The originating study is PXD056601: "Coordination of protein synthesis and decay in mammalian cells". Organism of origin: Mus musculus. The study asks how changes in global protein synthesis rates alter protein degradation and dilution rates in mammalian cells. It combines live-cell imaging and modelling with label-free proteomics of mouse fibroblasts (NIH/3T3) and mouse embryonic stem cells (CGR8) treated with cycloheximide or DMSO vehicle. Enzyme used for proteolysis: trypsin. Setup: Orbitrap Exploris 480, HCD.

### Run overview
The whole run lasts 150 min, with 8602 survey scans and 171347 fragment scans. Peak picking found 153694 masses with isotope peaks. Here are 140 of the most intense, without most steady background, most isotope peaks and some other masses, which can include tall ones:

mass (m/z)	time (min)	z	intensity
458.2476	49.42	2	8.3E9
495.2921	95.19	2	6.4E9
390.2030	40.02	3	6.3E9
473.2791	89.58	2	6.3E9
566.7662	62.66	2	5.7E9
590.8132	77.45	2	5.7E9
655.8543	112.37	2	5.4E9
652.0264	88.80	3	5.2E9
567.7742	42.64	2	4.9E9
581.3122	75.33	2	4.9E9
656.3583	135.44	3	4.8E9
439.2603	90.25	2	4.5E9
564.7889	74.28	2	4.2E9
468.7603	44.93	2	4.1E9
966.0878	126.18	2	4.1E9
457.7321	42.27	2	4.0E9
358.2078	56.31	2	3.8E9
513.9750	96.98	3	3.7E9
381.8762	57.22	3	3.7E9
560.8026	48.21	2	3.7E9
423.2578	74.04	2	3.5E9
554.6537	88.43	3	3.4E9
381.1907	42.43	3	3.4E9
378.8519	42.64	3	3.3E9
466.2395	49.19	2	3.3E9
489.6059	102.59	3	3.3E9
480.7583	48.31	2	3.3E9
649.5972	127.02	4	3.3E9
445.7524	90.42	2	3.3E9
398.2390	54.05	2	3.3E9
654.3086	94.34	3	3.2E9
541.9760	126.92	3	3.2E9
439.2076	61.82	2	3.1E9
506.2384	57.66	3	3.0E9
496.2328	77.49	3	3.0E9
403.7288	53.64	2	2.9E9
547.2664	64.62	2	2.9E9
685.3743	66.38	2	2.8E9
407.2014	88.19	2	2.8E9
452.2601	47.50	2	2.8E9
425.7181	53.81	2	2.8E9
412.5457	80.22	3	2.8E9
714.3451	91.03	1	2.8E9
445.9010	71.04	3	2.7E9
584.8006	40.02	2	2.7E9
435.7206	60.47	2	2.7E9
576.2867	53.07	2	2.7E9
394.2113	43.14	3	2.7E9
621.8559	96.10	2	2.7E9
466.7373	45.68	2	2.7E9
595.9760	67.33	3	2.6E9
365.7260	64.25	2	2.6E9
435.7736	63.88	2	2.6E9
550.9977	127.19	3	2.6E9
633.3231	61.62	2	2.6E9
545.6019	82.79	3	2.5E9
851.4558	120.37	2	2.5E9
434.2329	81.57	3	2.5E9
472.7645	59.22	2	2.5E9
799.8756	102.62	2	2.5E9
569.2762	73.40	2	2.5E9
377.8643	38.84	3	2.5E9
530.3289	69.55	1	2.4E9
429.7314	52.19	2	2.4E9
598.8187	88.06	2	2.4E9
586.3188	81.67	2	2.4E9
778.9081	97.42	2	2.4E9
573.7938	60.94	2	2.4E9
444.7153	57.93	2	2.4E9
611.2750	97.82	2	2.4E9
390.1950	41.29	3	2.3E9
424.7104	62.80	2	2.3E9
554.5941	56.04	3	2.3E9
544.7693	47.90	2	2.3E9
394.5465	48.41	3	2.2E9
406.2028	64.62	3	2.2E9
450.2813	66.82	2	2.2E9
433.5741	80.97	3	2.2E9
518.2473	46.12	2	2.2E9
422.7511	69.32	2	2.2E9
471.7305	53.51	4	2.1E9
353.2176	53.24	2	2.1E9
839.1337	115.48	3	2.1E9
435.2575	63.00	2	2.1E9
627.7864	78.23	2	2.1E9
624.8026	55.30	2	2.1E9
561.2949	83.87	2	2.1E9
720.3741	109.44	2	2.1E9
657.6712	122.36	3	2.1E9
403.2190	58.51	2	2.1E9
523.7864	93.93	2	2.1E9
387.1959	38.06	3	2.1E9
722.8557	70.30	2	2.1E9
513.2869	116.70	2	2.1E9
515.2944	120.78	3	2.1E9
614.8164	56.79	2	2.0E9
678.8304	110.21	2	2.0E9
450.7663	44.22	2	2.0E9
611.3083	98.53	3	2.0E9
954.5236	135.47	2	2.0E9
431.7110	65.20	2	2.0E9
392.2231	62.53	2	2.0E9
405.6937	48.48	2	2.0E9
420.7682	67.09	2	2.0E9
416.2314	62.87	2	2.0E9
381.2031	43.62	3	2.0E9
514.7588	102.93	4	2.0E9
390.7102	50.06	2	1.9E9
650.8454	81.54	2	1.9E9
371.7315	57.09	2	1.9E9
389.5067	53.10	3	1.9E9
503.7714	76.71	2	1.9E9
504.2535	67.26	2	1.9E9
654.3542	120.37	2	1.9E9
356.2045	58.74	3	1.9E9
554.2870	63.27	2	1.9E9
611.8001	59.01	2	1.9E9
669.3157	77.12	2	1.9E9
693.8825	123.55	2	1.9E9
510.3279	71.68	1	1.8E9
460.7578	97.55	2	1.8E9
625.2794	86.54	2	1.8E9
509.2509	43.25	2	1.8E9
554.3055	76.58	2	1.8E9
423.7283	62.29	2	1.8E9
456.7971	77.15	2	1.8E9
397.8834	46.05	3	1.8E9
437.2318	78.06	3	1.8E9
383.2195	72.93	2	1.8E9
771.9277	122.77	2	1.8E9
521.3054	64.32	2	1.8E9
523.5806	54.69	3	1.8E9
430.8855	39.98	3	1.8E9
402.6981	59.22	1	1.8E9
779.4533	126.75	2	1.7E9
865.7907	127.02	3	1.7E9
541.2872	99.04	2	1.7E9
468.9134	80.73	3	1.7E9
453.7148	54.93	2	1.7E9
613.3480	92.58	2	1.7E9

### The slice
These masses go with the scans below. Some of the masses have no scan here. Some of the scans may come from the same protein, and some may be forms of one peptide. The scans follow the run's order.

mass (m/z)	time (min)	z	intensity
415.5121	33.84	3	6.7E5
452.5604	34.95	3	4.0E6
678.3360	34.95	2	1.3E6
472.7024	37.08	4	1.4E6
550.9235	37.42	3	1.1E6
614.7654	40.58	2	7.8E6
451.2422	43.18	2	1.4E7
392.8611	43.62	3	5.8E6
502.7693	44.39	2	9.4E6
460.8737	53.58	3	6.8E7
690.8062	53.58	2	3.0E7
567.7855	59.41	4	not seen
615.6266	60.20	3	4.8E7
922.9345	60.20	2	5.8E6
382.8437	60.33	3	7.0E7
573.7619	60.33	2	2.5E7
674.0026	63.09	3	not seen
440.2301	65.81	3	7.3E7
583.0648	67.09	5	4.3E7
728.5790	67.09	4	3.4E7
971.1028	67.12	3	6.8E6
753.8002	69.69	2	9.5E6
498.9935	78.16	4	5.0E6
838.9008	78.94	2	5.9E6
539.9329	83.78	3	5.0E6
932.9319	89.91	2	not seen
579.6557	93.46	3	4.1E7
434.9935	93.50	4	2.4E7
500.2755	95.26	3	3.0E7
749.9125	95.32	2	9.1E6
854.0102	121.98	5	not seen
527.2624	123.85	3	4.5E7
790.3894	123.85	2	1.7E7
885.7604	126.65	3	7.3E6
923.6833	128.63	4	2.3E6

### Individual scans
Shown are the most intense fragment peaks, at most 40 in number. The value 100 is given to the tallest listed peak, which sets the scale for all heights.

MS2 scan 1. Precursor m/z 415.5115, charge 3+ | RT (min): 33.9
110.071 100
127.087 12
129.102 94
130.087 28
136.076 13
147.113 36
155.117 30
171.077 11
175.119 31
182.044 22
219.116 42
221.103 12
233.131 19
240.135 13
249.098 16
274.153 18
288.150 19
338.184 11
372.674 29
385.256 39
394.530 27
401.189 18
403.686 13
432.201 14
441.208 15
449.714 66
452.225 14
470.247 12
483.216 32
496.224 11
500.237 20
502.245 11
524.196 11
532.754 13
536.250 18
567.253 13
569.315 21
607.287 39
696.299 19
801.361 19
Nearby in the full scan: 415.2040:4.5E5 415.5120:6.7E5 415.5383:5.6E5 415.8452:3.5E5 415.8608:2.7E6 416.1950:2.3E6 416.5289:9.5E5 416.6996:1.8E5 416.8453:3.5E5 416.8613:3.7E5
Labelled peaks: [(175.12, "y1 +R"), (338.18, "y2 +Y"), (452.23, "y3 +N"), (567.25, "y4 +D"), (696.30, "y5 +E"), (441.21, "y7++ +GK"), (403.69, "y6-H2O++"), (432.20, "y7-H2O++"), (483.22, "y8-NH3++"), (136.08, "imm(Y)")]
Candidate: DM[+15.9949]TGKEDNYR 99%

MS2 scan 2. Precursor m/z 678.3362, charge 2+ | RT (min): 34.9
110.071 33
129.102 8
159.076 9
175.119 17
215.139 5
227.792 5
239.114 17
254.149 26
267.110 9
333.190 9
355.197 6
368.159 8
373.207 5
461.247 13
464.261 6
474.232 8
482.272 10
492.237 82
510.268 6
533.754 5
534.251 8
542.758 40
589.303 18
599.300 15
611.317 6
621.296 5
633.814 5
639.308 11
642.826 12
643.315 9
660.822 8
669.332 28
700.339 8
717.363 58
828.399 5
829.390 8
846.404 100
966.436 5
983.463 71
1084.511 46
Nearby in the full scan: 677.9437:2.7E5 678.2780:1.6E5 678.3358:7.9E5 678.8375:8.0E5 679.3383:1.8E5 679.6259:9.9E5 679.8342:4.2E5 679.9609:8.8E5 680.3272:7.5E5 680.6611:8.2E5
Labelled peaks: [(175.12, "y1 +R"), (333.19, "y3 +SA"), (461.25, "y4 +Q"), (589.30, "y5 +Q"), (717.36, "y6 +Q"), (846.40, "y7 +E"), (983.46, "y8 +H"), (492.24, "y8++"), (1084.51, "y9 +T"), (542.76, "y9++"), (599.30, "y10++ +L"), (642.83, "y11++ +S"), (159.08, "b2 +AS"), (373.21, "b4 +LT"), (510.27, "b5 +H"), (639.31, "b6 +E"), (700.34, "y6-NH3"), (828.40, "y7-H2O"), (966.44, "y8-NH3"), (533.75, "y9-H2O++"), (534.25, "y9-NH3++"), (633.81, "y11-H2O++"), (254.15, "b3-H2O"), (355.20, "b4-H2O"), (621.30, "b6-H2O"), (482.27, "a5"), (611.32, "a6"), (669.33, "parent-H2O++"), (215.14, "internal LT"), (239.11, "internal TH"), (267.11, "internal HE"), (368.16, "internal THE"), (110.07, "imm(H)")]
Candidate: ASLTHEQQQSAR 99%

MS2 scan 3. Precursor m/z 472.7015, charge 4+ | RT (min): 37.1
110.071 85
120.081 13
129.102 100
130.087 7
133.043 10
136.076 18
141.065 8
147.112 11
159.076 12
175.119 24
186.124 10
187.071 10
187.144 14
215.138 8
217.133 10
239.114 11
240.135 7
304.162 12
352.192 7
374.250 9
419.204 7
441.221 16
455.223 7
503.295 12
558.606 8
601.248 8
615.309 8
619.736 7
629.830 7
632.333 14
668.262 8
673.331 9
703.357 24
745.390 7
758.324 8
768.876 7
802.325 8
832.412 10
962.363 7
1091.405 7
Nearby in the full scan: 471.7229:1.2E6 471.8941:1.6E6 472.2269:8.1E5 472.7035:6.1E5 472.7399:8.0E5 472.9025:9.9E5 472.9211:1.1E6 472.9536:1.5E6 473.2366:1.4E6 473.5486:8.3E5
Labelled peaks: [(175.12, "y1 +R"), (304.16, "y2 +E"), (441.22, "y3 +H"), (601.25, "y4 +C[+57.0215]"), (802.33, "y6 +SN"), (962.36, "y7 +C[+57.0215]"), (1091.41, "y8 +E"), (619.74, "y9++ +F"), (668.26, "y10++ +P"), (239.11, "b2 +HT"), (110.07, "imm(H)"), (120.08, "imm(F)"), (133.04, "imm(C(cam))")]
Candidate: HTGEKPFEC[+57.0215]SNC[+57.0215]HER 99%
Likely co-fragmented peptide: KQQSLEAEEAKR [z=3] - y3 374.25, y4 503.30, y5 632.33, y7 832.41

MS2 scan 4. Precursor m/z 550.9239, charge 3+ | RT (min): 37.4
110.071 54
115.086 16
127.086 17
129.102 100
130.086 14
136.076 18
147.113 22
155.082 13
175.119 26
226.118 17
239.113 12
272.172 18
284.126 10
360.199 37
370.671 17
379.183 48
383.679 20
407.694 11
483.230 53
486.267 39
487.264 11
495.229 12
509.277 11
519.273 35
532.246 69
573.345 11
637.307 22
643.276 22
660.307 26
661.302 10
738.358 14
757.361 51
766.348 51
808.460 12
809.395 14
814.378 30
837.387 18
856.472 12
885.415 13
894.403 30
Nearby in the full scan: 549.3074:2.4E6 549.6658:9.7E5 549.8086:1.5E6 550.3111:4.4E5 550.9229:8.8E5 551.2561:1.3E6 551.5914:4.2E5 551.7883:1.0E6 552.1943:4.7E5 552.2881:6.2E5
Labelled peaks: [(175.12, "y1 +R"), (360.20, "y3 +QG"), (532.25, "y5 +GD"), (660.31, "y6 +Q"), (757.36, "y7 +P"), (379.18, "y7++"), (814.38, "y8 +G"), (407.69, "y8++"), (885.42, "y9 +A"), (155.08, "b2 +GP"), (483.23, "b5 +RGD"), (637.31, "b7 +PG"), (766.35, "b8 +E"), (383.68, "b8++"), (837.39, "b9 +A"), (894.40, "b10 +G"), (643.28, "y6-NH3"), (370.67, "y7-NH3++"), (127.09, "a2"), (738.36, "a8"), (809.40, "a9"), (226.12, "internal PQ"), (284.13, "internal PGE")]
Candidate: GPRGDPGEAGPQGDQGR 99%

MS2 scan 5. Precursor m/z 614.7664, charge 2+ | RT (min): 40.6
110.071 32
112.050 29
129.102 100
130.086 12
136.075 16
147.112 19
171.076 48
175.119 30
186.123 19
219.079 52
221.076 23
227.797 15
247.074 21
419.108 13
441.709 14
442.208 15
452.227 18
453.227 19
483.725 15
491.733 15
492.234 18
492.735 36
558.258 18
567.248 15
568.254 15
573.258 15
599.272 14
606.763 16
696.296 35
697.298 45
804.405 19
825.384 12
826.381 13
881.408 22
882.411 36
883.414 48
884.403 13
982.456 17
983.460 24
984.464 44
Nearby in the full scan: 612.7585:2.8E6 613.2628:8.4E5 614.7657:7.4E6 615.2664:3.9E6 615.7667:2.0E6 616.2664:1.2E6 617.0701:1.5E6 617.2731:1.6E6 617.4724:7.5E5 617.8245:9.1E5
Compared with scan 1, the neutral mass is about 15.99 Da lighter. Shared peaks include that scan's y1, y3, y4 and y5.
Labelled peaks: [(175.12, "y1 +R"), (452.23, "y3 +NY"), (567.25, "y4 +D"), (696.30, "y5 +E"), (881.41, "y7 +GK"), (982.46, "y8 +T"), (491.73, "y8++"), (247.07, "b2 +DM"), (219.08, "a2"), (136.08, "imm(Y)"), (492.23, "y8++ isotope")]
Candidate: DMTGKEDNYR 99%

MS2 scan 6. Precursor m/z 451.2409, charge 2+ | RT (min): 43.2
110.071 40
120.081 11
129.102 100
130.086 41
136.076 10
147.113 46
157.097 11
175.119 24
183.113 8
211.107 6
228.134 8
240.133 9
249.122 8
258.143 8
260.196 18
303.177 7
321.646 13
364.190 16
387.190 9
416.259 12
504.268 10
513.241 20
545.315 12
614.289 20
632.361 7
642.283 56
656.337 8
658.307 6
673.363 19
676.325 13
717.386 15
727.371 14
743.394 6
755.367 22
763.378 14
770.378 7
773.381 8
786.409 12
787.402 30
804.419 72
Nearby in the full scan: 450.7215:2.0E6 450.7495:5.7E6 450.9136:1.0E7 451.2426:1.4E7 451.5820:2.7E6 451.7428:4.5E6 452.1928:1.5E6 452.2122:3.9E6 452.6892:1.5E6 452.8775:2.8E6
Labelled peaks: [(147.11, "y1 +K"), (260.20, "y2 +L"), (504.27, "y4 +DE"), (717.39, "y6 +GR"), (804.42, "y7 +S"), (513.24, "b5"), (642.28, "b6 +E"), (321.65, "b6++"), (755.37, "b7 +L"), (129.10, "y1-H2O"), (130.09, "y1-NH3"), (786.41, "y7-H2O"), (157.10, "a2"), (614.29, "a6"), (727.37, "a7")]
Candidate: PSGRDELK 99%

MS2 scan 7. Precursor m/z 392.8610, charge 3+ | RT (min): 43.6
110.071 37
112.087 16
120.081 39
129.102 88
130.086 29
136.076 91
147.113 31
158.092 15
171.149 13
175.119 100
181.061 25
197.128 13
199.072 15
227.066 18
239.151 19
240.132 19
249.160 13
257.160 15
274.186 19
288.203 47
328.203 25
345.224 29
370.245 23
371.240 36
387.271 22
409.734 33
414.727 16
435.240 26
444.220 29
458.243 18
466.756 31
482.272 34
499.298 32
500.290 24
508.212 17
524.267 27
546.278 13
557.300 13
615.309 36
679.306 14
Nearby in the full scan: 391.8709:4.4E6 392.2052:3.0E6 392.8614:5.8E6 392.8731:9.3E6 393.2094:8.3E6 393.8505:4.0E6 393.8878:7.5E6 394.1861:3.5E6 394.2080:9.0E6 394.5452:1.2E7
Labelled peaks: [(175.12, "y1 +R"), (274.19, "y2 +V"), (345.22, "y3 +A"), (499.30, "y5 +GP"), (328.20, "y6++ +R"), (409.73, "y7++ +Y"), (466.76, "y8++ +N"), (524.27, "y9++ +D"), (158.09, "y1-NH3"), (257.16, "y2-NH3"), (482.27, "y5-NH3"), (458.24, "y8-NH3++"), (227.07, "b2-H2O"), (112.09, "imm(R-NH3)"), (136.08, "imm(Y)")]
Candidate: EDNYRGPAVR 99%

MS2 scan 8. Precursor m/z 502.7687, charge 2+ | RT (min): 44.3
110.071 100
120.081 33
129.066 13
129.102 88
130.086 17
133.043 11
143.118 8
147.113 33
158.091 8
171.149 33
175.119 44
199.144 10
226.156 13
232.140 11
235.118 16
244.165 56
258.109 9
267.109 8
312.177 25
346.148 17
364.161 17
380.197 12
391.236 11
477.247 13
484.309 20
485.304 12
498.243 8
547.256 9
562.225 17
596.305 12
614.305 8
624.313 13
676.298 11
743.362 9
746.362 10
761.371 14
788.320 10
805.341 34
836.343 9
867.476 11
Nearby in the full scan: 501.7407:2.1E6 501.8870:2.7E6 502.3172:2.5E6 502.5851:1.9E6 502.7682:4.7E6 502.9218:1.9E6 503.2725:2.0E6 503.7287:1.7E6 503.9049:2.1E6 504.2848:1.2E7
Labelled peaks: [(147.11, "y1 +K"), (244.17, "y2 +P"), (391.24, "y3 +F"), (867.48, "y7"), (235.12, "b2 +HP"), (364.16, "b3 +E"), (614.31, "b5 +HI"), (761.37, "b6 +F"), (129.10, "y1-H2O"), (130.09, "y1-NH3"), (226.16, "y2-H2O"), (346.15, "b3-H2O"), (743.36, "b6-H2O"), (267.11, "internal EH"), (477.25, "internal PEHI"), (624.31, "internal PEHIF"), (110.07, "imm(H)"), (120.08, "imm(F)")]
Candidate: HPEHIFPK 99%

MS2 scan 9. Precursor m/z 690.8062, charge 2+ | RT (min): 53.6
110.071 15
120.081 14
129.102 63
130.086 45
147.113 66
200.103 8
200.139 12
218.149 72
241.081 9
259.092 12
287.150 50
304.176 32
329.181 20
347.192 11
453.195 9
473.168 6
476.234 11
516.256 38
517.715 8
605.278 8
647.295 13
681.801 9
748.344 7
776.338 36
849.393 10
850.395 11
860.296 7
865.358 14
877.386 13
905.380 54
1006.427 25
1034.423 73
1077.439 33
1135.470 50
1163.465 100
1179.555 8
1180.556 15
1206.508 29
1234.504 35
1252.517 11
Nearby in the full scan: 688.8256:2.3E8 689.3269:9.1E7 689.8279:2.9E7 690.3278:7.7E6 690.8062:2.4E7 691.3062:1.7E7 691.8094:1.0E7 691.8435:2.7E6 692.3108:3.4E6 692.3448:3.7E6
Labelled peaks: [(147.11, "y1 +K"), (218.15, "y2 +A"), (347.19, "y3 +E"), (476.23, "y4 +E"), (605.28, "y5 +E"), (865.36, "y7 +ME"), (1077.44, "y9 +PD"), (304.18, "b2 +FR"), (516.26, "b4 +PD"), (647.30, "b5 +M"), (776.34, "b6 +E"), (905.38, "b7 +E"), (453.20, "b7++"), (1034.42, "b8 +E"), (517.72, "b8++"), (1163.47, "b9 +E"), (1234.50, "b10 +A"), (129.10, "y1-H2O"), (130.09, "y1-NH3"), (200.14, "y2-H2O"), (329.18, "y3-H2O"), (287.15, "b2-NH3"), (748.34, "a6"), (877.39, "a7"), (1006.43, "a8"), (1135.47, "a9"), (1206.51, "a10"), (681.80, "parent-H2O++"), (241.08, "internal EE-H2O"), (259.09, "internal EE"), (473.17, "internal PDME"), (120.08, "imm(F)")]
Candidate: FRPDMEEEEAK 99%

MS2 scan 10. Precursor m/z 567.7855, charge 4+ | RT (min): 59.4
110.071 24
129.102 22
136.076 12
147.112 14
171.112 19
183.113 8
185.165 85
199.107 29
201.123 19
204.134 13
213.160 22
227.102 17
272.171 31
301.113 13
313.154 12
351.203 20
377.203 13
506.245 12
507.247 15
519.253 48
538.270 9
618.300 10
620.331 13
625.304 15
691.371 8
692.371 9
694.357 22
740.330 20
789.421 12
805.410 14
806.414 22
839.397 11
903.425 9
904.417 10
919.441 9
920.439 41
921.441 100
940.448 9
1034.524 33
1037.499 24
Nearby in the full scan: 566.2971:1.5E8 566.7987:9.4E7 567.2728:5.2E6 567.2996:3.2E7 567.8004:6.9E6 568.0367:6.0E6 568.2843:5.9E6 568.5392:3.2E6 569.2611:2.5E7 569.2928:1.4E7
Labelled peaks: [(272.17, "y2 +PR"), (538.27, "y4 +HE"), (625.30, "y5 +S"), (313.15, "y5++"), (740.33, "y6 +D"), (839.40, "y7 +V"), (940.45, "y8 +T"), (1037.50, "y9 +P"), (519.25, "y9++"), (618.30, "y11++ +PT"), (694.36, "b6"), (789.42, "b7-H2O"), (201.12, "a2"), (110.07, "imm(H)")]
Candidate: EVEHAKIPEPTPTVDSHEPR 90%

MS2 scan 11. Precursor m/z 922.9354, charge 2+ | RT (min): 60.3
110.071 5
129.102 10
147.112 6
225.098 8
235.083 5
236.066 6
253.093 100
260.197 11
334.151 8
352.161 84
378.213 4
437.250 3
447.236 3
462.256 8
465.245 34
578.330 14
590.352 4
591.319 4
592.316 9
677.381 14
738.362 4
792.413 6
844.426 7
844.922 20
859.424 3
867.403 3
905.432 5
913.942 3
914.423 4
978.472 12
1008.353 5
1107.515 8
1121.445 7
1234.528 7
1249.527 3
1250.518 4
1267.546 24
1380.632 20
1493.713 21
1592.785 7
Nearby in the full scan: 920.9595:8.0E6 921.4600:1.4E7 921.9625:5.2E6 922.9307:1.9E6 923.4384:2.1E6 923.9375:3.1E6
Labelled peaks: [(147.11, "y1 +K"), (260.20, "y2 +L"), (462.26, "y4 +SD"), (590.35, "y5 +K"), (677.38, "y6 +S"), (792.41, "y7 +D"), (978.47, "y9 +GE"), (1107.52, "y10 +E"), (1267.55, "y11 +C[+57.0215]"), (1380.63, "y12 +L"), (1493.71, "y13 +L"), (1592.79, "y14 +V"), (253.09, "b2 +DH"), (352.16, "b3 +V"), (465.25, "b4 +L"), (578.33, "b5 +L"), (738.36, "b6 +C[+57.0215]"), (867.40, "b7 +E"), (129.10, "y1-H2O"), (1249.53, "y11-H2O"), (1250.52, "y11-NH3"), (235.08, "b2-H2O"), (334.15, "b3-H2O"), (447.24, "b4-H2O"), (225.10, "a2"), (437.25, "a4"), (914.42, "parent-NH3++"), (110.07, "imm(H)")]
Candidate: DHVLLC[+57.0215]EGEDSKSDLK 99%

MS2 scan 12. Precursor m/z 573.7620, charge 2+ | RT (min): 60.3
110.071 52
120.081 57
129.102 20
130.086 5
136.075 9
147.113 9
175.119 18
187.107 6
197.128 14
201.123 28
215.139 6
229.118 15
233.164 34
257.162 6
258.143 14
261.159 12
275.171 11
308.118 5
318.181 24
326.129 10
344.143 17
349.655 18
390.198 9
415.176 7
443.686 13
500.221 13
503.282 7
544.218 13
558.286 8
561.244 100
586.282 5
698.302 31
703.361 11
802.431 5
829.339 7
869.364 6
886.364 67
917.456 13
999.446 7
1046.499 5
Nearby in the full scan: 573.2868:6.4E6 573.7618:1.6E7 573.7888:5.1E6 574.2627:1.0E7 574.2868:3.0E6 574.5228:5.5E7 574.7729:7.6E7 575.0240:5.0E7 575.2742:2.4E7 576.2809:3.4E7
Labelled peaks: [(175.12, "y1 +R"), (561.24, "y4 +PC[+57.0215]E"), (698.30, "y5 +H"), (349.66, "y5++"), (829.34, "y6 +M"), (415.18, "y6++"), (886.36, "y7 +G"), (443.69, "y7++"), (999.45, "y8 +L"), (261.16, "b2 +FL"), (318.18, "b3 +G"), (586.28, "b5 +MH"), (544.22, "y4-NH3"), (233.16, "a2"), (558.29, "a5"), (326.13, "internal GMH"), (110.07, "imm(H)"), (120.08, "imm(F)")]
Candidate: FLGMHPC[+57.0215]ER 99%
Likely co-fragmented peptide: VEDVEALDQK [z=2] - y1 147.11, b2 229.12, y2 275.17, b3 344.14, y3 390.20, y4 503.28, y6 703.36, y7 802.43, y8 917.46, y9 1046.50

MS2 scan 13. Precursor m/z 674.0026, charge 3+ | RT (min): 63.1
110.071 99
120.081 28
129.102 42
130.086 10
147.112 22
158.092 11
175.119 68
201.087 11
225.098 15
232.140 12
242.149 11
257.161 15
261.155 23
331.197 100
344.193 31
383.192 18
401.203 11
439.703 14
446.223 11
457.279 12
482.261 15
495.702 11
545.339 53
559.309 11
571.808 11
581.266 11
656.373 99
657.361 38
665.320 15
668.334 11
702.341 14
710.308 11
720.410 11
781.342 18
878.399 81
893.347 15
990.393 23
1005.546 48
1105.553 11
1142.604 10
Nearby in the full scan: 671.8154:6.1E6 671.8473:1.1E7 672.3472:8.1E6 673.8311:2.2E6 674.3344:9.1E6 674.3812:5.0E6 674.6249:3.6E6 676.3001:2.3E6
Labelled peaks: [(175.12, "y1 +R"), (232.14, "y2 +G"), (581.27, "y5 +YGE"), (710.31, "y6 +E"), (781.34, "y7 +A"), (878.40, "y8 +P"), (439.70, "y8++"), (720.41, "b6"), (1005.55, "b9 +LGD"), (1142.60, "b10 +H"), (571.81, "b10++"), (158.09, "y1-NH3"), (668.33, "parent-NH3+++"), (110.07, "imm(H)")]
Candidate: QRQPPLLGDHPAEYGEGR 90%

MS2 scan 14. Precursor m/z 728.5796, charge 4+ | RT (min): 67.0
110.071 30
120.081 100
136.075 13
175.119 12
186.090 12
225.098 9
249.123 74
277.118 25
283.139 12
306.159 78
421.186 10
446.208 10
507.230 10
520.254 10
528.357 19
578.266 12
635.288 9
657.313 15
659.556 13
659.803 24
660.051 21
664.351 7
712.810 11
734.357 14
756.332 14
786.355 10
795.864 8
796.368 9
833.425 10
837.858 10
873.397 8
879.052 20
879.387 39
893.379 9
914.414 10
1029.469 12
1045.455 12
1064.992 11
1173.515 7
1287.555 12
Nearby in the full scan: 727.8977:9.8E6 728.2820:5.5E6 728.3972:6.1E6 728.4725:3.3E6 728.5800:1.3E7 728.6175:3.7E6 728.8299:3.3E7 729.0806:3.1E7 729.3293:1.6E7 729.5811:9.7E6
Labelled peaks: [(175.12, "y1 +R"), (306.16, "y2 +M"), (421.19, "y3 +D"), (520.25, "y4 +V"), (657.31, "y5 +H"), (786.36, "y6 +E"), (914.41, "y7 +Q"), (1045.46, "y8 +M"), (1173.52, "y9 +Q"), (1287.56, "y10 +N"), (712.81, "y11++ +H"), (756.33, "y12++ +S"), (837.86, "y13++ +Y"), (1029.47, "y17++"), (1064.99, "y18++ +A"), (635.29, "y22++++"), (659.56, "y23++++ +P"), (277.12, "b2 +FE"), (249.12, "a2"), (225.10, "internal SH"), (283.14, "internal PGQ"), (507.23, "internal PGQSH"), (578.27, "internal PGQSHA"), (110.07, "imm(H)"), (120.08, "imm(F)"), (136.08, "imm(Y)"), (659.80, "y23++++ isotope"), (660.05, "y23++++ 2nd isotope")]
Candidate: FEPGQSHAGVVQYSHNQMQEHVDMR 99%

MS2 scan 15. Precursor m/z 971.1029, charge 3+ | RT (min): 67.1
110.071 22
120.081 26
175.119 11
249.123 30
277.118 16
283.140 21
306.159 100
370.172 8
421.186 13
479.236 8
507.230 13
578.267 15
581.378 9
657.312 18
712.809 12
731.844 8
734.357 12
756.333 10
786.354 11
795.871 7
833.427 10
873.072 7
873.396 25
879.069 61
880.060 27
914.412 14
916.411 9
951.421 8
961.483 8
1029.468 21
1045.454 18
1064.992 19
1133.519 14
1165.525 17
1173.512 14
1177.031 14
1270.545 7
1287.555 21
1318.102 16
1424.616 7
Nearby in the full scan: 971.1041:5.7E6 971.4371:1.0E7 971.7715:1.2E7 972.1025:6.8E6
The same neutral mass as scan 14, at another charge and at about the same time. Recurring here: scan 14's y7, y8, y9, y10, y11++, y12++, y17++ and y18++.
Labelled peaks: [(175.12, "y1 +R"), (306.16, "y2 +M"), (421.19, "y3 +D"), (657.31, "y5 +HV"), (786.35, "y6 +E"), (914.41, "y7 +Q"), (1045.45, "y8 +M"), (1173.51, "y9 +Q"), (1287.56, "y10 +N"), (1424.62, "y11 +H"), (712.81, "y11++"), (756.33, "y12++ +S"), (951.42, "y15++ +VQY"), (1029.47, "y17++ +GV"), (1064.99, "y18++ +A"), (1133.52, "y19++ +H"), (1177.03, "y20++ +S"), (1318.10, "y23++ +PGQ"), (879.07, "y23+++"), (277.12, "b2 +FE"), (249.12, "a2"), (283.14, "internal PGQ"), (370.17, "internal PGQS"), (507.23, "internal PGQSH"), (578.27, "internal PGQSHA"), (110.07, "imm(H)"), (120.08, "imm(F)")]
Candidate: FEPGQSHAGVVQYSHNQMQEHVDMR 99%

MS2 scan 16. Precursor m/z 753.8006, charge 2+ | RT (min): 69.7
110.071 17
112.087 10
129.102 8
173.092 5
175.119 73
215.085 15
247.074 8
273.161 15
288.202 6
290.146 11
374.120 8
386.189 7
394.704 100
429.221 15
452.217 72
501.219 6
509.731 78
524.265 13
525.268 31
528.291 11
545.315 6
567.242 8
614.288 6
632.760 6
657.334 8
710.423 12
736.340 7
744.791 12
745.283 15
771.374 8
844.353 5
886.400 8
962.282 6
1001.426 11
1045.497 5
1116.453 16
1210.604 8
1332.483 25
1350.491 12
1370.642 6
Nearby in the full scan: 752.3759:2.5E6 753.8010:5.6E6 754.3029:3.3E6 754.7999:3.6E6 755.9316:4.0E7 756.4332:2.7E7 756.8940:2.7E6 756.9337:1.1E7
Labelled peaks: none
Candidate: not identified

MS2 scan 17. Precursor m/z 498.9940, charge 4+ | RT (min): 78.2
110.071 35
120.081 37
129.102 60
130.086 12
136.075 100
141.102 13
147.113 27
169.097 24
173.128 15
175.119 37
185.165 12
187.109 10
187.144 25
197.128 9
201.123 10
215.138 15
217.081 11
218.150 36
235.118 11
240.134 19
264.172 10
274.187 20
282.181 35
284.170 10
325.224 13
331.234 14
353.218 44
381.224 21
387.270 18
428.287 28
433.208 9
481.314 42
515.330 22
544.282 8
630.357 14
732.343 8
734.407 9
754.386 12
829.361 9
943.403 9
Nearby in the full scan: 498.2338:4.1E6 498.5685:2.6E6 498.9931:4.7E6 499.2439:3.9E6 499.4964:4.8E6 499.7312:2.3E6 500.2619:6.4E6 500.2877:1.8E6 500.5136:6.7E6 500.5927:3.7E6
Labelled peaks: [(175.12, "y1 +R"), (274.19, "y2 +V"), (387.27, "y3 +L"), (515.33, "y4 +Q"), (630.36, "y5 +D"), (240.13, "b2-H2O"), (169.10, "b3-H2O++"), (110.07, "imm(H)"), (120.08, "imm(F)"), (136.08, "imm(Y)")]
Candidate: KEPFFHGQDNYDQLVR 90%

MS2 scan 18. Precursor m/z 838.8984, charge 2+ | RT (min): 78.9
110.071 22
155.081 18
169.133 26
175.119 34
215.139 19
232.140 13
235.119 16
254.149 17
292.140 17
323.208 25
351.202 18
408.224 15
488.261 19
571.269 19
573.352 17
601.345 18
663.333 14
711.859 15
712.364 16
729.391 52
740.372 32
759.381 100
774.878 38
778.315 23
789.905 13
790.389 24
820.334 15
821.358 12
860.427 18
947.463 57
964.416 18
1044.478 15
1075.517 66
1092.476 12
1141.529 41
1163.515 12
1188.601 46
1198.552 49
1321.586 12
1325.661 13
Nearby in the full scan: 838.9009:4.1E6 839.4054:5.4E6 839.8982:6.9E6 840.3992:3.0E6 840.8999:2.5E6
Labelled peaks: [(175.12, "y1 +R"), (759.38, "y7"), (1044.48, "y10 +P[+15.9949]GD"), (1141.53, "y11 +P"), (571.27, "y11++"), (1198.55, "y12 +G"), (774.88, "y16++"), (254.15, "internal GPV"), (351.20, "internal PGPV"), (408.22, "internal PGPVG")]
Candidate: GAPGPVGPP[+15.9949]GDPGLMGER 60% / GAPGPVGPPGDPGLM[+15.9949]GER 30%
These differ only in where the modification sits.

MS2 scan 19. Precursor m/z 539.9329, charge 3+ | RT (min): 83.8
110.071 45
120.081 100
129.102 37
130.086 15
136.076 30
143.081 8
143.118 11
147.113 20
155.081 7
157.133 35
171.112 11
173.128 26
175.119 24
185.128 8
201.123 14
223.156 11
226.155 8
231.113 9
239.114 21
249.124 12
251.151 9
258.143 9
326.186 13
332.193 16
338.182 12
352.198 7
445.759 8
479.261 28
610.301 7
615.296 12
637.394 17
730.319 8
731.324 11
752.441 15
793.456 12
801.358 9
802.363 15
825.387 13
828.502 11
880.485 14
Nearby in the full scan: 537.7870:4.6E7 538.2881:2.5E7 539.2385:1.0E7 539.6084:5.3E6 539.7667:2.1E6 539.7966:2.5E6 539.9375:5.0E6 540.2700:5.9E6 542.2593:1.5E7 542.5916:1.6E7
Labelled peaks: [(147.11, "y1 +K"), (332.19, "y3 +GQ"), (479.26, "y4 +F"), (610.30, "y5 +M"), (185.13, "b2 +AI"), (129.10, "y1-H2O"), (130.09, "y1-NH3"), (258.14, "y2-NH3"), (157.13, "a2"), (223.16, "internal HL-CO"), (239.11, "internal TH"), (251.15, "internal HL"), (352.20, "internal ITH"), (110.07, "imm(H)"), (120.08, "imm(F)")]
Candidate: AITHLN[-17.0265]NNFMFGQK 15% / AITHLNN[-17.0265]NFMFGQK 15% / AITHLNNN[-17.0265]FMFGQK 10%
These differ only in where the modification sits.

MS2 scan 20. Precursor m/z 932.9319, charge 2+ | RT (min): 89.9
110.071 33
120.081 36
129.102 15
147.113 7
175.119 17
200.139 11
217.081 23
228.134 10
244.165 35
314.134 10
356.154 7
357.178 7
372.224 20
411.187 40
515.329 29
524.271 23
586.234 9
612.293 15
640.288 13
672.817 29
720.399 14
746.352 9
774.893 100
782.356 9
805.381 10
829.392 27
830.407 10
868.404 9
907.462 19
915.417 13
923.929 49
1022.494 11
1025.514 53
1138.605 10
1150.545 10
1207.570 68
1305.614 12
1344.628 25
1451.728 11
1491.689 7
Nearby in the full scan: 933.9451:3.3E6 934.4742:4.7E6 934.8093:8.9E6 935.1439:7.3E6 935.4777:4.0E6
Labelled peaks: [(175.12, "y1 +R"), (515.33, "y4 +QLV"), (907.46, "y7 +NYD"), (1022.49, "y8 +D"), (1150.55, "y9 +Q"), (1207.57, "y10 +G"), (1344.63, "y11 +H"), (672.82, "y11++"), (1491.69, "y12 +F"), (746.35, "y12++"), (868.40, "y14++ +PF"), (640.29, "b5-H2O"), (923.93, "parent-H2O++"), (357.18, "internal DQL"), (110.07, "imm(H)"), (120.08, "imm(F)")]
Candidate: EPFFHGQDNYDQLVR 99%

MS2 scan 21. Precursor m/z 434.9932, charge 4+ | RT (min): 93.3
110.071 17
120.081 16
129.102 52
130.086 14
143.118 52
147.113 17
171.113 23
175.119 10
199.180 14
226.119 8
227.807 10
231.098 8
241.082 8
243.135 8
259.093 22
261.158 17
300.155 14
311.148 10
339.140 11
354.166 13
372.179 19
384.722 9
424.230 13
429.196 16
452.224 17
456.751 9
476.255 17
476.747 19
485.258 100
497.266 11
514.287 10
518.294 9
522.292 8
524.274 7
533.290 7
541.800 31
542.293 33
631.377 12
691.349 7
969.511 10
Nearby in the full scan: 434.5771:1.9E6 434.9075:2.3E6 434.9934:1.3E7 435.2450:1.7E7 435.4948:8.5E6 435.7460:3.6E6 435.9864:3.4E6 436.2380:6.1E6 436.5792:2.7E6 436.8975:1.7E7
Labelled peaks: [(147.11, "y1 +K"), (261.16, "y2 +N"), (518.29, "y4 +KE"), (631.38, "y5 +L"), (384.72, "y6++ +H"), (456.75, "y8++ +GS"), (485.26, "y9++ +G"), (541.80, "y10++ +I"), (171.11, "b2 +GL"), (300.16, "b3 +E"), (429.20, "b4 +E"), (129.10, "y1-H2O"), (130.09, "y1-NH3"), (476.26, "y9-H2O++"), (476.75, "y9-NH3++"), (533.29, "y10-NH3++"), (524.27, "b5-H2O"), (143.12, "a2"), (231.10, "internal EE-CO"), (241.08, "internal EE-H2O"), (243.14, "internal LE"), (259.09, "internal EE"), (339.14, "internal GGSH"), (354.17, "internal LEE-H2O"), (372.18, "internal LEE"), (110.07, "imm(H)")]
Candidate: GLEELLIGGSHLKENK 99%

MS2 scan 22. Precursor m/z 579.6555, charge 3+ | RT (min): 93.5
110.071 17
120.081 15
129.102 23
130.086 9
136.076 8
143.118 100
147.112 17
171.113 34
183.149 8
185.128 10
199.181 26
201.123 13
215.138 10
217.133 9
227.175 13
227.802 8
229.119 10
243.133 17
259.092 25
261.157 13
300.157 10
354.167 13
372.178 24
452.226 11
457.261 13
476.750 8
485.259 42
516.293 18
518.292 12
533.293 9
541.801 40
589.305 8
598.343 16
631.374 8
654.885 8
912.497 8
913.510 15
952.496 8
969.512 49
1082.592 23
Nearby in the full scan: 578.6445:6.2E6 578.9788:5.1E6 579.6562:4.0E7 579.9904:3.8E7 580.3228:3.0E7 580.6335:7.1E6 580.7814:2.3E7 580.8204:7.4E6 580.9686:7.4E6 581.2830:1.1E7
Same neutral mass as scan 21, in a different charge state and at about the same time. Shared peaks include that scan's b2, b3, y1, y2, y4, y5, y9++ and y10++.
Labelled peaks: [(147.11, "y1 +K"), (261.16, "y2 +N"), (518.29, "y4 +KE"), (631.37, "y5 +L"), (912.50, "y8 +GSH"), (485.26, "y9++ +G"), (1082.59, "y10 +I"), (541.80, "y10++"), (598.34, "y11++ +L"), (654.89, "y12++ +L"), (171.11, "b2 +GL"), (300.16, "b3 +E"), (129.10, "y1-H2O"), (130.09, "y1-NH3"), (476.75, "y9-NH3++"), (533.29, "y10-NH3++"), (143.12, "a2"), (199.18, "internal LL-CO"), (215.14, "internal LE-CO"), (227.18, "internal LL"), (243.13, "internal LE"), (259.09, "internal EE"), (354.17, "internal LEE-H2O"), (372.18, "internal LEE"), (110.07, "imm(H)")]
Candidate: GLEELLIGGSHLKENK 99%

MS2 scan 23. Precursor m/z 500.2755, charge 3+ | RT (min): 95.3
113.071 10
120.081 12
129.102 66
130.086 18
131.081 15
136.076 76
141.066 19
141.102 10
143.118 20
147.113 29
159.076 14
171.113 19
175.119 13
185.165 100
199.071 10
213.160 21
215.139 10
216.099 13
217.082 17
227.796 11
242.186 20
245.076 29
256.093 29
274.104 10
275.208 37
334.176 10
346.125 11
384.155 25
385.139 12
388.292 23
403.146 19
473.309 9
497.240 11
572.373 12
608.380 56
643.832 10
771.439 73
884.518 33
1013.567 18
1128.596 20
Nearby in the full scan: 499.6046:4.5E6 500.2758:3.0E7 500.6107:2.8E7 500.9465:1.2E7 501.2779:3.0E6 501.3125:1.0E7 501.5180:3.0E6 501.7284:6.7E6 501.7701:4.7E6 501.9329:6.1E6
Labelled peaks: [(147.11, "y1 +K"), (275.21, "y2 +K"), (388.29, "y3 +L"), (608.38, "y5 +GY"), (771.44, "y6 +Y"), (884.52, "y7 +L"), (1013.57, "y8 +E"), (1128.60, "y9 +D"), (643.83, "y11++ +GT"), (213.16, "b2 +VL"), (129.10, "y1-H2O"), (130.09, "y1-NH3"), (185.17, "a2"), (242.19, "a3"), (131.08, "internal GT-CO"), (141.07, "internal GT-H2O"), (143.12, "internal LG-CO"), (159.08, "internal GT"), (171.11, "internal LG"), (199.07, "internal TD-H2O"), (217.08, "internal TD"), (245.08, "internal DE"), (256.09, "internal GTD-H2O"), (274.10, "internal GTD"), (334.18, "internal LYG"), (346.13, "internal TDE"), (384.16, "internal YGY"), (403.15, "internal GTDE"), (497.24, "internal LYGY"), (136.08, "imm(Y)")]
Candidate: VLGTDELYGYLKK 99%

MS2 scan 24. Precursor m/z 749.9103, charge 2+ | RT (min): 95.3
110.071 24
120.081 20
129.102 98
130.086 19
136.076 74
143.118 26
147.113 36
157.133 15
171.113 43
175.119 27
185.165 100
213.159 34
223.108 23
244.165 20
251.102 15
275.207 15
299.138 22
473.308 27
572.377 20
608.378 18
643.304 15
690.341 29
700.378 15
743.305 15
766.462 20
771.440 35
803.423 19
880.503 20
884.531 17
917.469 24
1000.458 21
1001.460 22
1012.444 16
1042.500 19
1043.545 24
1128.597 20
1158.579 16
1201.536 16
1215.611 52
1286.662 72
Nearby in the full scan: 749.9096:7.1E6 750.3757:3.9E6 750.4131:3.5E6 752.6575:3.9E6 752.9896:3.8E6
The same neutral mass as scan 23, in a different charge state and at about the same time. The peaks in common include that scan's b2, y1, y2, y5, y6, y7 and y9.
Labelled peaks: [(147.11, "y1 +K"), (275.21, "y2 +K"), (608.38, "y5 +GYL"), (771.44, "y6 +Y"), (884.53, "y7 +L"), (1128.60, "y9 +DE"), (1286.66, "y11 +GT"), (700.38, "y12++ +L"), (213.16, "b2 +VL"), (129.10, "y1-H2O"), (130.09, "y1-NH3"), (185.17, "a2"), (136.08, "imm(Y)")]
Candidate: VLGTDELYGYLKK 99%
Likely co-fragmented peptide: RLDEELEDAEKNLGESEIR [z=3] - y1 175.12, b5 643.30, y6 690.34, y7 803.42, y8 917.47, b8 1000.46

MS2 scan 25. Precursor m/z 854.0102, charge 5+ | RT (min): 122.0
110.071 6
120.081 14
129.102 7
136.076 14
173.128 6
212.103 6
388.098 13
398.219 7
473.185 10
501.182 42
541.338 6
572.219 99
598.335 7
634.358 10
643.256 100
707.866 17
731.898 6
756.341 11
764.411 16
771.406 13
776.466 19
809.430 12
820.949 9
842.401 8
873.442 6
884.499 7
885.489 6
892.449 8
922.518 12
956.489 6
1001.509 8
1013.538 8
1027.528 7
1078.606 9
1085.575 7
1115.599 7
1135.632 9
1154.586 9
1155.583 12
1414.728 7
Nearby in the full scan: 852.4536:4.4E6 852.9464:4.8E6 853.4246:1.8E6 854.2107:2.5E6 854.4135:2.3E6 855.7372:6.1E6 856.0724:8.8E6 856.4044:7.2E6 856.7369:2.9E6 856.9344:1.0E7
Labelled peaks: [(634.36, "y6"), (771.41, "y7 +H"), (884.50, "y8 +L"), (1013.54, "y9 +E"), (1414.73, "y13"), (707.87, "y13++"), (764.41, "y14++ +I"), (820.95, "y15++ +L"), (398.22, "b3 +IHF"), (598.34, "b5 +IS"), (809.43, "b7 +PN"), (922.52, "b8 +I"), (1085.58, "b9 +Y"), (110.07, "imm(H)"), (120.08, "imm(F)"), (136.08, "imm(Y)")]
Candidate: IHFISPNIYC[+57.0215]C[+57.0215]GAGTAADTDMTTQLISSNLELHSLTTGR 90%

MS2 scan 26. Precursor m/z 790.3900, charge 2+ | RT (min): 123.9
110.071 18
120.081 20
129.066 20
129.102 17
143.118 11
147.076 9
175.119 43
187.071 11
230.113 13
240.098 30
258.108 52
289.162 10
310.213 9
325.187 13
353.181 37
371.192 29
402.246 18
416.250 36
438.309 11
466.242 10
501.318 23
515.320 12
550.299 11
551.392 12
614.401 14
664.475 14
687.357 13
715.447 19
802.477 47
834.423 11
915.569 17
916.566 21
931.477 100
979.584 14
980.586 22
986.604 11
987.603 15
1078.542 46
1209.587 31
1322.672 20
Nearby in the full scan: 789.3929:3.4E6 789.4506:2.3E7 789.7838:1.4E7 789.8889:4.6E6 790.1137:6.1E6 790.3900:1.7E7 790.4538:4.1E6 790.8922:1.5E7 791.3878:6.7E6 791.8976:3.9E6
Labelled peaks: [(175.12, "y1 +R"), (550.30, "y4 +FLD"), (687.36, "y5 +H"), (834.42, "y6 +F"), (931.48, "y7 +P"), (466.24, "y7++"), (1078.54, "y8 +F"), (1209.59, "y9 +M"), (1322.67, "y10 +L"), (258.11, "b2 +EQ"), (371.19, "b3 +L"), (240.10, "b2-H2O"), (353.18, "b3-H2O"), (230.11, "a2"), (110.07, "imm(H)"), (120.08, "imm(F)")]
Candidate: EQLMFPFHFLDR 99%
Likely co-fragmented peptide: KPLVIIAEDVDGEALSTLVLNR [z=3] - y2 289.16, y3 402.25, b4 438.31, y4 501.32, b5 551.39, y5 614.40, b6 664.48, y6 715.45, y7 802.48, b9 979.58, y9 986.60

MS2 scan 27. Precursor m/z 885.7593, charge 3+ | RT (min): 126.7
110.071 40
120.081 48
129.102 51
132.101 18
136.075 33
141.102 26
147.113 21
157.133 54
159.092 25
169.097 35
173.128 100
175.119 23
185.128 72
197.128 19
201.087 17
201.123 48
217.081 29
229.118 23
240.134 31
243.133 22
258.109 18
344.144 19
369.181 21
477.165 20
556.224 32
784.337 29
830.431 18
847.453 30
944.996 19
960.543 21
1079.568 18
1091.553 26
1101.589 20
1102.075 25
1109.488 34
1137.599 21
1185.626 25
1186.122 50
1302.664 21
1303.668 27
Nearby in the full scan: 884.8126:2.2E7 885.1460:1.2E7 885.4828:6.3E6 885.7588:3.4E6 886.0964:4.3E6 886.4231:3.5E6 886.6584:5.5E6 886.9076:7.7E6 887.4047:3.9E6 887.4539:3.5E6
Labelled peaks: [(147.11, "y1 +K"), (847.45, "y7"), (960.54, "y8 +L"), (201.12, "b2 +SI"), (129.10, "y1-H2O"), (830.43, "y7-NH3"), (173.13, "a2"), (136.08, "imm(Y)")]
Candidate: SISEQELAEVADEYMLSLEENKK 60%

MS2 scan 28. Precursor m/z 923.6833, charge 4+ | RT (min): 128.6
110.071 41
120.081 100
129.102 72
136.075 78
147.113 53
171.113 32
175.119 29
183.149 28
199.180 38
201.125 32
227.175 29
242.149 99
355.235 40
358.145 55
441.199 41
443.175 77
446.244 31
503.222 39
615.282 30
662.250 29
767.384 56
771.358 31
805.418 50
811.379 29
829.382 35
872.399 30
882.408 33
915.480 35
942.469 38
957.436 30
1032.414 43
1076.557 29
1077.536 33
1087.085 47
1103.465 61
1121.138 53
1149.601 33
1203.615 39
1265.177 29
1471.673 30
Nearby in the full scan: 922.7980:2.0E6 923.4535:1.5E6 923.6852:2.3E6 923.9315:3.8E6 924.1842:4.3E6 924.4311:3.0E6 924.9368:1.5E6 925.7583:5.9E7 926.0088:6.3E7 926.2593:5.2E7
Labelled peaks: [(147.11, "y1 +K"), (771.36, "y6"), (872.40, "y7 +T"), (1032.41, "y8 +C[+57.0215]"), (1103.47, "y9 +A"), (1471.67, "y13"), (957.44, "y17++"), (201.13, "b2 +SL"), (129.10, "y1-H2O"), (242.15, "internal AVA"), (443.18, "internal PTED"), (503.22, "internal PYNQ"), (120.08, "imm(F)"), (136.08, "imm(Y)")]
Candidate: SLPYNQPGTC[+57.0215]YTLVALPTEDPTAVAC[+57.0215]TFSC[+57.0215]VMK 90%

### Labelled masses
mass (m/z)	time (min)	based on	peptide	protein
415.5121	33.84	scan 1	DM[+15.9949]TGKEDNYR	Copg1
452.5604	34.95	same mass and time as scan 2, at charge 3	ASLTHEQQQSAR	Chchd6
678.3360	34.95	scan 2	ASLTHEQQQSAR	Chchd6
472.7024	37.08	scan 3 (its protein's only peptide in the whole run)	HTGEKPFEC[+57.0215]SNC[+57.0215]HER	Znf131 (rests on one peptide)
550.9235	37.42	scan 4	GPRGDPGEAGPQGDQGR	Col6a1
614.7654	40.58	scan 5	DMTGKEDNYR	Copg1
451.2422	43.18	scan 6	PSGRDELK	Col6a1
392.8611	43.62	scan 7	EDNYRGPAVR	Copg1
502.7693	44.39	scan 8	HPEHIFPK	Mrps9
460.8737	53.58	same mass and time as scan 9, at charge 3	FRPDMEEEEAK	Psmb7
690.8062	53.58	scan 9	FRPDMEEEEAK	Psmb7
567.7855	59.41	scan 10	EVEHAKIPEPTPTVDSHEPR	Jpt2
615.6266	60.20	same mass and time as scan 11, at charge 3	DHVLLC[+57.0215]EGEDSKSDLK	Jpt2
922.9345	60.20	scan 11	DHVLLC[+57.0215]EGEDSKSDLK	Jpt2
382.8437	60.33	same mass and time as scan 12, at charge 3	FLGMHPC[+57.0215]ER	Copg1
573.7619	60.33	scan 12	FLGMHPC[+57.0215]ER	Copg1
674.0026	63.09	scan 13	QRQPPLLGDHPAEYGEGR	a variant or close relative of Hnrnpl
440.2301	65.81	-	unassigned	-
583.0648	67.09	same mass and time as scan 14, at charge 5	FEPGQSHAGVVQYSHNQMQEHVDMR	Col6a1
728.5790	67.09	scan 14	FEPGQSHAGVVQYSHNQMQEHVDMR	Col6a1
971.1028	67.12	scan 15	FEPGQSHAGVVQYSHNQMQEHVDMR	Col6a1
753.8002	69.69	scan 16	unassigned	-
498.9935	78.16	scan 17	KEPFFHGQDNYDQLVR	Csnk2a2
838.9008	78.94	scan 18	GAPGPVGPP[+15.9949]GDPGLMGER (site uncertain)	Col6a1
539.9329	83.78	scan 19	AITHLN[-17.0265]NNFMFGQK (only a guess)	Hnrnpl, if the peptide is right
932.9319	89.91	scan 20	EPFFHGQDNYDQLVR	Csnk2a2
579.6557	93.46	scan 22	GLEELLIGGSHLKENK	Col6a1
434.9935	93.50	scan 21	GLEELLIGGSHLKENK	Col6a1
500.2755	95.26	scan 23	VLGTDELYGYLKK	Csnk2a2
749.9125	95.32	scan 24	VLGTDELYGYLKK	Csnk2a2
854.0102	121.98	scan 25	IHFISPNIYC[+57.0215]C[+57.0215]GAGTAADTDMTTQLISSNLELHSLTTGR	Psmb7
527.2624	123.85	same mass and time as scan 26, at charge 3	EQLMFPFHFLDR	Mrps9
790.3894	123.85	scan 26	EQLMFPFHFLDR	Mrps9
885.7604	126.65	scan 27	SISEQELAEVADEYMLSLEENKK (uncertain)	Kdm4a, if the peptide is right
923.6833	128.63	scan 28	SLPYNQPGTC[+57.0215]YTLVALPTEDPTAVAC[+57.0215]TFSC[+57.0215]VMK	Copg1

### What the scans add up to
- Scans 1, 5, 7, 12 and 28: 4 peptides of Coatomer subunit gamma-1 (Copg1, Q9QZE5). These scans cover residues 112-126, 697-729 and 807-815 of its 874 residues.
- Scans 4, 6, 14, 15, 18, 21 and 22: 5 peptides of Collagen alpha-1(VI) chain (Col6a1, Q04857). These scans cover residues 106-113, 135-150, 439-455, 490-507 and 652-676 of its 1025 residues.
- Scans 8 and 26: 2 peptides of Small ribosomal subunit protein uS9m (Mrps9, Q9D7N3). These scans cover residues 127-134 and 305-316 of its 390 residues.
- Scans 9 and 25: 2 peptides of Proteasome subunit beta type-7 (Psmb7, P70195). These scans cover residues 77-115 and 185-195 of its 277 residues.
- Scans 10 and 11: 2 peptides of Jupiter microtubule associated homolog 2 (Jpt2, Q6PGH2). These scans cover residues 113-128 and 147-166 of its 190 residues.
- Scans 17, 20, 23 and 24: 3 peptides of Casein kinase II subunit alpha' (Csnk2a2, O54833). These scans cover residues 230-245 and 249-261 of its 350 residues.